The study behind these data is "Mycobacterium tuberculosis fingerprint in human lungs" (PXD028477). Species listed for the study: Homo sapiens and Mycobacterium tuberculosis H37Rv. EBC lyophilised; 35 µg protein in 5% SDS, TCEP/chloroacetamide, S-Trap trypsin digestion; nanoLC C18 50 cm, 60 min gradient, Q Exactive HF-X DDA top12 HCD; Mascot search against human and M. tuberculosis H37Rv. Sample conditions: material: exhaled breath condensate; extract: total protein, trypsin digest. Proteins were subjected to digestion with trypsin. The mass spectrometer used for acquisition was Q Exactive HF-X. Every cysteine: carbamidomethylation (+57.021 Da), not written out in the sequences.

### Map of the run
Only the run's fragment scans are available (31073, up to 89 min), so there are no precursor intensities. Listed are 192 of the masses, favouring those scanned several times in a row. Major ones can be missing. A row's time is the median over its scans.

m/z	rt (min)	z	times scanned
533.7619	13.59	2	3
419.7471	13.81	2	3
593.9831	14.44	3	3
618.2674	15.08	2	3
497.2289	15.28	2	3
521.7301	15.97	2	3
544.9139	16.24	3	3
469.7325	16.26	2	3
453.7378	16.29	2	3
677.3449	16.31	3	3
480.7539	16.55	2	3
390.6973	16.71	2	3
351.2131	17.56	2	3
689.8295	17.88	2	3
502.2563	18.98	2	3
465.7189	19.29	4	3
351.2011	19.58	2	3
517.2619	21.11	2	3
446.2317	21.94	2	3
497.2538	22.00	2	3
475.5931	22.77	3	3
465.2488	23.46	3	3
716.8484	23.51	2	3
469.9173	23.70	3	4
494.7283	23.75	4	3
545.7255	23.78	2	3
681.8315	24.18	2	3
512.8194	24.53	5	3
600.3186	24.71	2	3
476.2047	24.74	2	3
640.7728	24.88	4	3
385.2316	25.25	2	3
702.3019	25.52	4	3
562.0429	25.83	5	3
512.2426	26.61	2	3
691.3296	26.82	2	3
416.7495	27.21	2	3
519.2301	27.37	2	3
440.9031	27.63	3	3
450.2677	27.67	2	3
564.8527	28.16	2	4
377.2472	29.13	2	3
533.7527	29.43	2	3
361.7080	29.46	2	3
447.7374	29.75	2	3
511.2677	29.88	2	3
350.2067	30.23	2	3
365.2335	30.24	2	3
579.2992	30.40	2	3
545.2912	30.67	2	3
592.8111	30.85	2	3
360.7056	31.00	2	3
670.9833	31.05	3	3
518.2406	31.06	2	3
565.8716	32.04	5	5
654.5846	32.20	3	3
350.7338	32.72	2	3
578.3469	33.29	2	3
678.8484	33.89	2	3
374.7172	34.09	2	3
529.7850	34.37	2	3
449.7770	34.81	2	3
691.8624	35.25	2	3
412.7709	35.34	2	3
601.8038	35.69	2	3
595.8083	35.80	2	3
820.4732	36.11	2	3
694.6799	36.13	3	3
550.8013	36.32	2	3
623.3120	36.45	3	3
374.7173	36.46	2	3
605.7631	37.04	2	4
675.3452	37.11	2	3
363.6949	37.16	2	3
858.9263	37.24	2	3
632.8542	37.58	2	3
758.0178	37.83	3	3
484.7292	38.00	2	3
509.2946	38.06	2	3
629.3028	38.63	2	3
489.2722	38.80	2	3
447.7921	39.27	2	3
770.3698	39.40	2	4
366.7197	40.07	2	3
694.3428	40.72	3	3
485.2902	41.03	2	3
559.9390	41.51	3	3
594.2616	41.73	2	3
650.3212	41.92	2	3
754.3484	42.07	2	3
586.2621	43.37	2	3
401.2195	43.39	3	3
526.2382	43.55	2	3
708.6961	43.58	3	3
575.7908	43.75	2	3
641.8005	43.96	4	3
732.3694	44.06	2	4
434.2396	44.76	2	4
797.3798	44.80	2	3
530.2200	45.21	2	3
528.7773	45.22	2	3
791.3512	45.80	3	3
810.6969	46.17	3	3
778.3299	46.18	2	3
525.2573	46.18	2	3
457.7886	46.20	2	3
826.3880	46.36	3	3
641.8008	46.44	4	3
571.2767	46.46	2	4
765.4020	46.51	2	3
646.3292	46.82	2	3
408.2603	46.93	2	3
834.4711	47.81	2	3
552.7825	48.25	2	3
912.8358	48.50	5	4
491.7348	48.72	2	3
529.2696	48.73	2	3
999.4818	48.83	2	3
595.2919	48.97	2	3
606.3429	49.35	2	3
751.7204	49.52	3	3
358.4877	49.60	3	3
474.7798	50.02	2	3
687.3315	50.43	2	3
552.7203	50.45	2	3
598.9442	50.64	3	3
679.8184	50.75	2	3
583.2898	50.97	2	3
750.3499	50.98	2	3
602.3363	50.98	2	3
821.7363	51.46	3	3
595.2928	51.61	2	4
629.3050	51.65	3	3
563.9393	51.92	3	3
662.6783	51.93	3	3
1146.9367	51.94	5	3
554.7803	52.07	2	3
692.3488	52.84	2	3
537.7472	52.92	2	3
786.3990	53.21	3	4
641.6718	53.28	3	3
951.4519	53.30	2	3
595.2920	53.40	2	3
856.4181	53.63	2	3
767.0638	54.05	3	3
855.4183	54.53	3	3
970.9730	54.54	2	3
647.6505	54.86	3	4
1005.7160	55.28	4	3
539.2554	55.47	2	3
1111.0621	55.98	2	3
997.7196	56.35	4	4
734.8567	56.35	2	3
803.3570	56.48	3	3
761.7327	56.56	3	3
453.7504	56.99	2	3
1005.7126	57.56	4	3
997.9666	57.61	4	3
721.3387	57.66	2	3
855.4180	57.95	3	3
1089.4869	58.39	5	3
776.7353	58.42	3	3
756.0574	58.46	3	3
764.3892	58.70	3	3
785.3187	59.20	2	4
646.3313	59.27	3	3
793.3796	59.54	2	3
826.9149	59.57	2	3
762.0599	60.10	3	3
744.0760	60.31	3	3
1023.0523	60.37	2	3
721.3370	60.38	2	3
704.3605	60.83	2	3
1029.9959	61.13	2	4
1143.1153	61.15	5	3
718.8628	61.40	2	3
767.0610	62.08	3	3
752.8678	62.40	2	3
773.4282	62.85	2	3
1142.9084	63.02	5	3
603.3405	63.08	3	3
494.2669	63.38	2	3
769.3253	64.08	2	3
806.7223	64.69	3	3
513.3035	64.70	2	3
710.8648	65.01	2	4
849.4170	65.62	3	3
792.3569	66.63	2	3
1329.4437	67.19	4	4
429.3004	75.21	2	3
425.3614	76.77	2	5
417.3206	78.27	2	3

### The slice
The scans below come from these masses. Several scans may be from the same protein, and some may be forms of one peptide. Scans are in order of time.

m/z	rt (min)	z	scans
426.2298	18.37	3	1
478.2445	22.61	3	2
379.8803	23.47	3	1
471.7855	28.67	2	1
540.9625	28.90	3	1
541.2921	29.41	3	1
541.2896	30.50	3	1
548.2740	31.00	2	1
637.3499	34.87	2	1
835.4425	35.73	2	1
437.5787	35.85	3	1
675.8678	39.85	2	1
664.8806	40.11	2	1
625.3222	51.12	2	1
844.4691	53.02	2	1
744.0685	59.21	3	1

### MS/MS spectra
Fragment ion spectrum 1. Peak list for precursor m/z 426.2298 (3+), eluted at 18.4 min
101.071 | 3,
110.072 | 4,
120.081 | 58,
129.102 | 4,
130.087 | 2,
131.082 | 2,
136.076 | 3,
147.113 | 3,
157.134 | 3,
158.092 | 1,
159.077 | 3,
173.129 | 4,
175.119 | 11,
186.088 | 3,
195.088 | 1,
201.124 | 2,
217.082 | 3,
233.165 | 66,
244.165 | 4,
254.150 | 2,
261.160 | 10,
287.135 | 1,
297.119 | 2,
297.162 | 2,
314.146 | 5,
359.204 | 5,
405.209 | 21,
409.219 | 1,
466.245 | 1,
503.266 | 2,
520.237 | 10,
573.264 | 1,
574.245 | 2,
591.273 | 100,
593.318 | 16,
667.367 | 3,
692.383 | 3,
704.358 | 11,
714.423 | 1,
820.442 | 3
Best candidate: ASLGQQVPHPSR [99%]
Source protein: Uncharacterized oxidoreductase Rv1144 (Rv1144, P9WGQ7, Mycobacterium tuberculosis)
Fragment assignments:
mz,ion
101.071,Imm-Q
110.072,Imm-H
131.082,a2
158.092,y1-NH3
159.077,b2
175.119,y1
244.165,a3
254.150,b3-H2O
297.162,y5^2
359.204,y3
466.245,y8-NH3^2
503.266,y9^2
593.318,y5
692.383,y6
820.442,y7

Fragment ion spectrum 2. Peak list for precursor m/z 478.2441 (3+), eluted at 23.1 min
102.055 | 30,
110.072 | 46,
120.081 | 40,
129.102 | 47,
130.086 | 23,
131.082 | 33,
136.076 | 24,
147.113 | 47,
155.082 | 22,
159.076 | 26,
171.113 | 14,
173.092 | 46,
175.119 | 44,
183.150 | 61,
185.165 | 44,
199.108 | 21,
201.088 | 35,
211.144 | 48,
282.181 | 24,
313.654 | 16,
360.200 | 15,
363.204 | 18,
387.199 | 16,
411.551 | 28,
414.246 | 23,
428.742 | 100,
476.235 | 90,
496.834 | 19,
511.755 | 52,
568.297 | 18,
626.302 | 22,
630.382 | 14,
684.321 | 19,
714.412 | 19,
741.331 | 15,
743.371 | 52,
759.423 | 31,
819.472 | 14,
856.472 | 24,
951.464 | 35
Best candidate: AEPLAPLDHEGQR [99%]
Source protein: Phenolphthiocerol/phthiocerol polyketide synthase subunit C (ppsC, P96202, Mycobacterium tuberculosis)
Fragment assignments:
mz,ion
102.055,Imm-E
110.072,Imm-H
173.092,a2
175.119,y1
201.088,b2
282.181,int. PLA
313.654,y5^2
360.200,y3
411.551,y11^3
476.235,y8^2
511.755,y9^2
568.297,y10^2
626.302,y5
741.331,y6
951.464,y8

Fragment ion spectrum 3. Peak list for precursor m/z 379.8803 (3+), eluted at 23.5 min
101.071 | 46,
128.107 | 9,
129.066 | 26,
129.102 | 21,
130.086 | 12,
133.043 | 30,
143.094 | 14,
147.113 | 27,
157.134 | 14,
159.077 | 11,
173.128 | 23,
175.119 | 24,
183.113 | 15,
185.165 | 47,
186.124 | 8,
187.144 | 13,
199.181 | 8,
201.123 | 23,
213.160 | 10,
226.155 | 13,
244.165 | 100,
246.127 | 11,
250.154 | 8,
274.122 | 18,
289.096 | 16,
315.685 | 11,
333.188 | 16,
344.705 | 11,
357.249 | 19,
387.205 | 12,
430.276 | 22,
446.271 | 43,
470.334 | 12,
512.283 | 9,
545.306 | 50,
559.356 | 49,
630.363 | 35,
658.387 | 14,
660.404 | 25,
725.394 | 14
Best candidate: LDALNVHEVK [90%]
Source protein: Phenolphthiocerol/phthiocerol polyketide synthase subunit C (ppsC, P96202, Mycobacterium tuberculosis)
Fragment assignments:
mz,ion
129.102,y1-H2O
130.086,y1-NH3
147.113,y1
201.123,a2
512.283,y4
725.394,y6

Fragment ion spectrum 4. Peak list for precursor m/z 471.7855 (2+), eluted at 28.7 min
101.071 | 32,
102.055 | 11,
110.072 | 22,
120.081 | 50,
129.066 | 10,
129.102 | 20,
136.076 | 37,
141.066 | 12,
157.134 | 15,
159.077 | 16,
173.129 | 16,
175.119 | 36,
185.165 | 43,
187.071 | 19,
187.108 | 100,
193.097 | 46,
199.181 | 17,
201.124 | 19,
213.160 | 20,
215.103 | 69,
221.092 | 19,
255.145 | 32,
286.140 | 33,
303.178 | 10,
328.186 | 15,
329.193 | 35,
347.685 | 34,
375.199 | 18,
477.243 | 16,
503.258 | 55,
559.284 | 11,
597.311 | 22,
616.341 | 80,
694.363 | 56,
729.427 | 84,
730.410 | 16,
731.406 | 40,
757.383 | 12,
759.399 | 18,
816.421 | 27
Best candidate: GEGAAVVVLK [50%]
Source protein: Phenolphthiocerol/phthiocerol polyketide synthase subunit C (ppsC, P96202, Mycobacterium tuberculosis), if the peptide is right
Fragment assignments:
mz,ion
102.055,Imm-E
129.102,y1-H2O
159.077,a2
187.071,b2

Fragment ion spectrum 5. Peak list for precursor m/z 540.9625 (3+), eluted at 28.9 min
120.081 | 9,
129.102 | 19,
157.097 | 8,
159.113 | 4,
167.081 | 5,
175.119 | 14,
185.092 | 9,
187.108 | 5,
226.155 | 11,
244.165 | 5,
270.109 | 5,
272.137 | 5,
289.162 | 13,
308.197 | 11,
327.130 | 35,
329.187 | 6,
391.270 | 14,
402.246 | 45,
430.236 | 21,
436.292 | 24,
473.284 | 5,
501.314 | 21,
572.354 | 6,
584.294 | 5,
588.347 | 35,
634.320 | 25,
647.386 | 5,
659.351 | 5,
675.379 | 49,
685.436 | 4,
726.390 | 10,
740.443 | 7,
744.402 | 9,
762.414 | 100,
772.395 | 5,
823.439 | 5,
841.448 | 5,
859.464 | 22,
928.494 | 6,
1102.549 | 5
Best candidate: KPPLPGGDPSSSVLNR [99%]
Source protein: Putative secreted protein Rv0236A (Rv0236A, P9WLB1, Mycobacterium tuberculosis)
Fragment assignments:
mz,ion
157.097,int. PS-CO
159.113,int. SV-CO
167.081,int. PS-H2O
175.119,y1
185.092,int. PS
187.108,int. SV
226.155,b2
270.109,int. GDP
272.137,y2-NH3
289.162,y2
308.197,int. PPL
327.130,int. PGGD
329.187,y6-H2O^2
402.246,y3
430.236,b9^2
436.292,b4
501.314,y4
572.354,b6-H2O
584.294,y12-H2O^2
588.347,y5
647.386,b7
675.379,y6
744.402,b8-H2O
762.414,b8
859.464,b9
928.494,b10-H2O
1102.549,b12-H2O

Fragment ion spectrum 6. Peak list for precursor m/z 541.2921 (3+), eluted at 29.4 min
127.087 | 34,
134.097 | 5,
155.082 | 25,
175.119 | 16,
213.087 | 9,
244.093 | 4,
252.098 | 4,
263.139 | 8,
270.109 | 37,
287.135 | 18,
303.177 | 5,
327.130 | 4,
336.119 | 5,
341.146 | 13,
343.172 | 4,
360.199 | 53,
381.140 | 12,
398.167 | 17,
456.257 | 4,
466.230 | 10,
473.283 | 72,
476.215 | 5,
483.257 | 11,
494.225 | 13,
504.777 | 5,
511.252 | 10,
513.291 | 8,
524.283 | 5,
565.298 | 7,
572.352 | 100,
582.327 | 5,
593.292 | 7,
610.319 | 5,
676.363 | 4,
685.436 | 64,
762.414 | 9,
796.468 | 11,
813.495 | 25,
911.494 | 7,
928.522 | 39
Best candidate: KPPLPGGDPSSSVLN(+0.98)R [40%]; PGNTLPVPEATGKGQR [10%]
Another sequence also explains some of the peaks.
Source protein: Putative secreted protein Rv0236A (Rv0236A, P9WLB1, Mycobacterium tuberculosis), if the peptide is right
Fragment assignments (best match):
mz,ion
175.119,y1
572.352,b6-H2O
610.319,b13^2
676.363,y6
762.414,b8

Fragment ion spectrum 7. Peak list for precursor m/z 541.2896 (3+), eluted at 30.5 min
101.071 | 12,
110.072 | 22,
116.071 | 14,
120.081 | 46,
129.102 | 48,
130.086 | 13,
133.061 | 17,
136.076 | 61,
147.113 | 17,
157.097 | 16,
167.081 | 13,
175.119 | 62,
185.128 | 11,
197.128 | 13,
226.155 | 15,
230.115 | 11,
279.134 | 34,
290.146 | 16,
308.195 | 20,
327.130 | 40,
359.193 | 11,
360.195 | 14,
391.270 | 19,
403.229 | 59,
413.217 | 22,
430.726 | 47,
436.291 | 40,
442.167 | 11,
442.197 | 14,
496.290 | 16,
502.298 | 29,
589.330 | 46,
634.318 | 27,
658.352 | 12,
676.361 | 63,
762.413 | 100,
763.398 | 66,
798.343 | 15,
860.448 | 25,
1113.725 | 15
Against scan 5, this peptide measures about 0.98 Da heavier. Shared peaks include that scan's b2, b4, b8 and y1. Shifted by that mass: scan 5's y2 to 290.146, y3 to 403.229, y4 to 502.298, y5 to 589.330, y6 to 676.361.
Best candidate: KPPLPGGDPSSSVLN(+0.98)R [99%]
Source protein: Putative secreted protein Rv0236A (Rv0236A, P9WLB1, Mycobacterium tuberculosis)
Fragment assignments:
mz,ion
175.119,y1
226.155,b2
290.146,y2
308.195,int. PPL
327.130,int. PGGD
403.229,y3
430.726,y8^2
436.291,b4
502.298,y4
589.330,y5
658.352,y6-H2O
676.361,y6
762.413,b8
763.398,y7
860.448,y8

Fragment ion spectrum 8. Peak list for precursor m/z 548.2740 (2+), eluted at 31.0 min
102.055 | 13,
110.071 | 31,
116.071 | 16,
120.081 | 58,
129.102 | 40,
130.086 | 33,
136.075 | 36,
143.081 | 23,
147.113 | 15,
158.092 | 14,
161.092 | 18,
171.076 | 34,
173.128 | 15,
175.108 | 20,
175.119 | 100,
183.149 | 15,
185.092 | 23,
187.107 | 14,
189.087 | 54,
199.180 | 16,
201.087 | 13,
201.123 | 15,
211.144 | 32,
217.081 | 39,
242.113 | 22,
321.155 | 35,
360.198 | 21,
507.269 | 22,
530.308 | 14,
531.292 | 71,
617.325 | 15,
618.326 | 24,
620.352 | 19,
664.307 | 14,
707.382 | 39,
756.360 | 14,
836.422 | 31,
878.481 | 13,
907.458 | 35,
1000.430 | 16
Best candidate: STAESLFGQR [99%]
Source protein: Putative cytochrome P450 139 (cyp139, P9WPM1, Mycobacterium tuberculosis)
Fragment assignments:
mz,ion
102.055,Imm-E
120.081,Imm-F
158.092,y1-NH3
161.092,a2
171.076,b2-H2O
173.128,int. SL-CO
175.119,y1
189.087,b2
201.087,int. AE
201.123,int. SL
217.081,int. ES
242.113,b3-H2O
360.198,y3
507.269,y4
620.352,y5
707.382,y6
836.422,y7
907.458,y8

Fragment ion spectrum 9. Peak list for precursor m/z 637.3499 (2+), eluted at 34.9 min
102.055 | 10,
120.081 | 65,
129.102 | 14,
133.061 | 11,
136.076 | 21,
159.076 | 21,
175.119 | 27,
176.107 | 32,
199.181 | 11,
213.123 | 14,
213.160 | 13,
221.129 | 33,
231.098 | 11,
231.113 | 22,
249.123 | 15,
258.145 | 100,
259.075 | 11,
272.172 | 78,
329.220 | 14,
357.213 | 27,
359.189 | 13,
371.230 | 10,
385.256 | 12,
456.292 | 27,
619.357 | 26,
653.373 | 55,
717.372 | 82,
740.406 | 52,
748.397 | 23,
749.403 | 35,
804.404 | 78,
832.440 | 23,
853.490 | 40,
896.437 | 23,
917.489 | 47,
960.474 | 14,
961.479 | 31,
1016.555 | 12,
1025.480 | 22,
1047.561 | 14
Best candidate: TGVVLSPAGGM(+15.99)LR [99%]
Source protein: Epimerase family protein Rv2216 (Rv2216, P9WGP7, Mycobacterium tuberculosis)
Fragment assignments:
mz,ion
159.076,b2
175.119,y1
258.145,b3
329.220,a4
357.213,b4
359.189,y7^2
653.373,y7-CH4SO
717.372,y7
740.406,y8-CH4SO
804.404,y8
853.490,y9-CH4SO
917.489,y9
1016.555,y10
Likely also present: FTEM(+15.99)EYAIPR/2 at m/z 636.80, with b2 249.123, y2 272.172, y3 385.256, y4 456.292, y5 619.357, y6 748.397

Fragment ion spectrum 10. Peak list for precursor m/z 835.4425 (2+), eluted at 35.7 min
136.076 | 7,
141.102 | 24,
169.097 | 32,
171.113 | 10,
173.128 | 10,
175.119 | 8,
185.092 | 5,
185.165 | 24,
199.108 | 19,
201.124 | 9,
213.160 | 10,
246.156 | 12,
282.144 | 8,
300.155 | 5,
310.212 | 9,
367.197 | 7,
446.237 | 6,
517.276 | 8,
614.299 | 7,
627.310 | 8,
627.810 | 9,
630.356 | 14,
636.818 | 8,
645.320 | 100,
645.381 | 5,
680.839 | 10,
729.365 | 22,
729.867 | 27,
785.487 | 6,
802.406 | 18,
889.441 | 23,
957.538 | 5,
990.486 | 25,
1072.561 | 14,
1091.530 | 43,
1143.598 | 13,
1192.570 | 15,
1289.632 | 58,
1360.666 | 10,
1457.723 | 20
Best candidate: LVPAPTTTSGDLAAEAR [99%]
Source protein: Phenolphthiocerol/phthiocerol polyketide synthase subunit C (ppsC, P96202, Mycobacterium tuberculosis)
Fragment assignments:
mz,ion
141.102,int. PA-CO
169.097,int. PA
171.113,int. PT-CO
175.119,y1
185.165,a2
199.108,int. PT
213.160,b2
246.156,y2
282.144,int. PTT-H2O
300.155,int. PTT
310.212,b3
367.197,int. PAPT
446.237,y4
517.276,y5
630.356,y6
645.320,y13^2
680.839,y14^2
729.365,y15^2
729.867,y15^2 iso1
802.406,y8
889.441,y9
990.486,y10
1091.530,y11
1192.570,y12
1289.632,y13
1360.666,y14
1457.723,y15

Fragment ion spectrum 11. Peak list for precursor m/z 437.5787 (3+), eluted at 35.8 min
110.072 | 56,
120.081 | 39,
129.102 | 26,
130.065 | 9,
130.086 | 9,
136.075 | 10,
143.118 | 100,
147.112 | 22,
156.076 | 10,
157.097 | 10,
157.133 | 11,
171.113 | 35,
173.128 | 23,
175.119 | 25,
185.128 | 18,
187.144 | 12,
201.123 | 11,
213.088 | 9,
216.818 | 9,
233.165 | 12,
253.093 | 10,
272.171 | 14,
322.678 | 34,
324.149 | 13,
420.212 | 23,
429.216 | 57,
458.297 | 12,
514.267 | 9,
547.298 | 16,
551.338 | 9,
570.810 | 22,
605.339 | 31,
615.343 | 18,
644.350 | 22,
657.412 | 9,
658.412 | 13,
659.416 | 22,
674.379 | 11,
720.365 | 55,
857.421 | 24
Best candidate: AVLAVHN(+0.98)GYIPR [99%]
Source protein: Phenolphthiocerol/phthiocerol polyketide synthase subunit C (ppsC, P96202, Mycobacterium tuberculosis)
Fragment assignments:
mz,ion
110.072,Imm-H
136.075,Imm-Y
143.118,a2
157.133,int. LA-CO
171.113,b2
175.119,y1
185.128,int. LA
253.093,int. HN(+0.98)
272.171,y2
429.216,y7^2
514.267,y9^2
570.810,y10^2
605.339,y5
720.365,y6
857.421,y7

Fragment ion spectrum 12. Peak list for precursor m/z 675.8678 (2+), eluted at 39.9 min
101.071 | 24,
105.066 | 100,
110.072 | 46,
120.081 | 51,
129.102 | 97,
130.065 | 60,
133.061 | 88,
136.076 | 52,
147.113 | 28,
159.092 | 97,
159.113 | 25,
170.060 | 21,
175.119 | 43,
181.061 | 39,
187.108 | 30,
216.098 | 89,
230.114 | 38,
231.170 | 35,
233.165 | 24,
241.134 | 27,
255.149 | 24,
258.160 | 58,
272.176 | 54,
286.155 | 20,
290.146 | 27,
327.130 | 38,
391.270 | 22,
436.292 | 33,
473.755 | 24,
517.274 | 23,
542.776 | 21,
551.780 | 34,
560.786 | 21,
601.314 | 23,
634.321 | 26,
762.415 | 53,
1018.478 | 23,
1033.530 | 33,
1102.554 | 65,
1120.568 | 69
Against scan 5, the neutral mass is about 270.14 Da lighter. Recurring here: that scan's b4 and b8. Moved by the same mass: scan 5's y4 to 231.170 (y2 here).
Best candidate: KPPLPGGDPSSSVL [90%]
Source protein: Putative secreted protein Rv0236A (Rv0236A, P9WLB1, Mycobacterium tuberculosis)
Fragment assignments:
mz,ion
231.170,y2
327.130,int. PGGD
436.292,b4
473.755,b10^2
517.274,b11^2
551.780,b12-H2O^2
560.786,b12^2
601.314,b13-H2O^2
762.415,b8
1033.530,b11
1102.554,b12-H2O
1120.568,b12

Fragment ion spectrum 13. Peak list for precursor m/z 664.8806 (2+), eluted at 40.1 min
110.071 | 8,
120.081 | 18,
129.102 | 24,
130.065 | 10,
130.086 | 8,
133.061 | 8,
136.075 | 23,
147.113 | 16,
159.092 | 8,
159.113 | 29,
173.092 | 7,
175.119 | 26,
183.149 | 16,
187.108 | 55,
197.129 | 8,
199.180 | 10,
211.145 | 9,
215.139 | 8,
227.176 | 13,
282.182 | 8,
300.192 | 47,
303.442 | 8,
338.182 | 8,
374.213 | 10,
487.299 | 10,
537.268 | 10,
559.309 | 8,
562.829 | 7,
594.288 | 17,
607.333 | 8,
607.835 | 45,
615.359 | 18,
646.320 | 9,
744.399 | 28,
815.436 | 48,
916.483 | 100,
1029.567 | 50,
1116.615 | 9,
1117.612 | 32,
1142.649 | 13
Best candidate: SVLLTAEQIQAR [99%]
Source protein: Hypoxanthine-guanine phosphoribosyltransferase (hpt, P9WHQ9, Mycobacterium tuberculosis)
Fragment assignments:
mz,ion
159.113,a2
173.092,int. TA
175.119,y1
187.108,b2
197.129,int. LT-H2O
199.180,int. LL-CO
215.139,int. LT
227.176,int. LL
282.182,b3-H2O
300.192,b3
374.213,y3
487.299,y4
562.829,y10-H2O^2
615.359,y5
744.399,y6
815.436,y7
916.483,y8
1029.567,y9
1142.649,y10

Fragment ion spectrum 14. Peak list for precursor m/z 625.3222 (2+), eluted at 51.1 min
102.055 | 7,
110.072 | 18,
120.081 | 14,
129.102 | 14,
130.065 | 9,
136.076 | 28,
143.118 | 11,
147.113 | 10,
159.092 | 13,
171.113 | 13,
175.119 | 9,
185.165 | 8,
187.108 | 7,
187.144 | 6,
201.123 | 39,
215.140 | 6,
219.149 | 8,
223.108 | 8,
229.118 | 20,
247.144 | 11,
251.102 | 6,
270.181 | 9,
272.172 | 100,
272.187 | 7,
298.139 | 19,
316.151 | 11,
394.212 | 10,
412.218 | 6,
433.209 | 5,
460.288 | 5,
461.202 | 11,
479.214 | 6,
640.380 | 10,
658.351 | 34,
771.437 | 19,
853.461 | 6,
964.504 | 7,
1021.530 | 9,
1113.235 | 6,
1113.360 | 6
Best candidate: DLSYIGTLDPR [99%]
Source protein: Hypoxanthine-guanine phosphoribosyltransferase (hpt, P9WHQ9, Mycobacterium tuberculosis)
Fragment assignments:
mz,ion
136.076,Imm-Y
143.118,int. IG-CO
171.113,int. IG
175.119,y1
187.144,int. TL-CO
201.123,a2
215.140,int. TL
223.108,int. SY-CO
229.118,b2
251.102,int. SY
272.172,y2
298.139,b3-H2O
316.151,b3
461.202,b4-H2O
479.214,b4
658.351,y6
771.437,y7
1021.530,y9

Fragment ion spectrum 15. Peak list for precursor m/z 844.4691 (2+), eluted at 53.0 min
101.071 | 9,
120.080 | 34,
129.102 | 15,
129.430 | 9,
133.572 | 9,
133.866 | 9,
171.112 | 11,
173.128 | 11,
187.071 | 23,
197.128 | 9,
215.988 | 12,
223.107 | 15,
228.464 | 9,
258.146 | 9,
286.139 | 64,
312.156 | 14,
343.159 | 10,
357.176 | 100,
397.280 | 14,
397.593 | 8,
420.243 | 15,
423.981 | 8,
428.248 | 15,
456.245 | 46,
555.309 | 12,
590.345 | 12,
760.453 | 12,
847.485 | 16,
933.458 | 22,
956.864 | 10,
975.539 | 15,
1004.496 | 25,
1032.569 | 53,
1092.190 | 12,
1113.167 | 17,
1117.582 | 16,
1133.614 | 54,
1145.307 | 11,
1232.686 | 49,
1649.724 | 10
Best candidate: DAVAVVTGGASGLGLATTK [99%]
Source protein: Uncharacterized oxidoreductase Rv1144 (Rv1144, P9WGQ7, Mycobacterium tuberculosis)
Fragment assignments:
mz,ion
129.102,y1-H2O
171.112,int. AV
187.071,b2
258.146,a3
286.139,b3
357.176,b4
420.243,y4
428.248,a5
456.245,b5
555.309,b6
590.345,y6
760.453,y8
847.485,y9
975.539,y11
1032.569,y12
1133.614,y13
1232.686,y14

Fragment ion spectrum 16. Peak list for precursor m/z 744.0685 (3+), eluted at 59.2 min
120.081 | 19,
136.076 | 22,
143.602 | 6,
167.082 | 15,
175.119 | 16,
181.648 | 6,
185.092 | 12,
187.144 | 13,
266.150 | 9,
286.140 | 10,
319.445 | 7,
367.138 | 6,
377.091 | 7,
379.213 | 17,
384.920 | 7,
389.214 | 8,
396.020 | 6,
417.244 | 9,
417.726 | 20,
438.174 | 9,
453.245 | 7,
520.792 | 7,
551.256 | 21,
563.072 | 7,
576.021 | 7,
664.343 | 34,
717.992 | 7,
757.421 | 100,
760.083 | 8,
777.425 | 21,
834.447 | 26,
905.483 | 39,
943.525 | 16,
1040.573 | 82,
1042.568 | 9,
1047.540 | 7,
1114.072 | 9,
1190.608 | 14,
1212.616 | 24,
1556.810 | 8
Best candidate: NHDAILLGAIGDPSVPSGVLER [99%]
Source protein: 3-isopropylmalate dehydrogenase (leuB, P9WKK9, Mycobacterium tuberculosis)
Fragment assignments:
mz,ion
167.082,int. PS-H2O
175.119,y1
185.092,int. PS
286.140,int. IGD
367.138,b3
379.213,y7^2
389.214,b7^2
417.244,y3
417.726,b8^2
438.174,b4
453.245,b9^2
520.792,y10^2
551.256,b5
664.343,b6
757.421,y7
777.425,b7
834.447,b8
905.483,b9
943.525,y9
1040.573,y10
1190.608,b12
1212.616,y12

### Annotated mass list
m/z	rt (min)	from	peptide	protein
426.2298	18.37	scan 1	ASLGQQVPHPSR	Rv1144
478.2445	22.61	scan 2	AEPLAPLDHEGQR	ppsC
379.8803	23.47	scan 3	LDALNVHEVK	ppsC
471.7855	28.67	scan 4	GEGAAVVVLK (uncertain)	ppsC, if the peptide is right
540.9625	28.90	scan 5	KPPLPGGDPSSSVLNR	Rv0236A
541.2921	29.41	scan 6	KPPLPGGDPSSSVLN(+0.98)R (only a guess)	Rv0236A, if the peptide is right
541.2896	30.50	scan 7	KPPLPGGDPSSSVLN(+0.98)R	Rv0236A
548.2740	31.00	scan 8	STAESLFGQR	cyp139
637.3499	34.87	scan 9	TGVVLSPAGGM(+15.99)LR	Rv2216
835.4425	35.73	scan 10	LVPAPTTTSGDLAAEAR	ppsC
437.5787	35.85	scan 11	AVLAVHN(+0.98)GYIPR	ppsC
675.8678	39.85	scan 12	KPPLPGGDPSSSVL	Rv0236A
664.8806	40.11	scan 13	SVLLTAEQIQAR	hpt
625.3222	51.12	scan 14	DLSYIGTLDPR	hpt
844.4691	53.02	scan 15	DAVAVVTGGASGLGLATTK	Rv1144
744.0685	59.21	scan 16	NHDAILLGAIGDPSVPSGVLER	leuB

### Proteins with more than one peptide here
- Scans 1 and 15: 2 peptides of Uncharacterized oxidoreductase Rv1144 (Rv1144, P9WGQ7, Mycobacterium tuberculosis). These scans cover residues 5-23 and 203-214 of its 250 residues.
- Scans 2, 3, 10 and 11: 4 peptides of Phenolphthiocerol/phthiocerol polyketide synthase subunit C (ppsC, P96202, Mycobacterium tuberculosis). These scans cover residues 397-408, 1046-1058, 1427-1443 and 1469-1478 of its 2188 residues. Scan 4 may belong here too.
- Scans 5, 7 and 12: 2 peptides of Putative secreted protein Rv0236A (Rv0236A, P9WLB1, Mycobacterium tuberculosis). These scans cover residues 35-50 of its 57 residues. Scan 6 may belong here too.
- Scans 13 and 14: 2 peptides of Hypoxanthine-guanine phosphoribosyltransferase (hpt, P9WHQ9, Mycobacterium tuberculosis). These scans cover residues 25-36 and 189-199 of its 202 residues.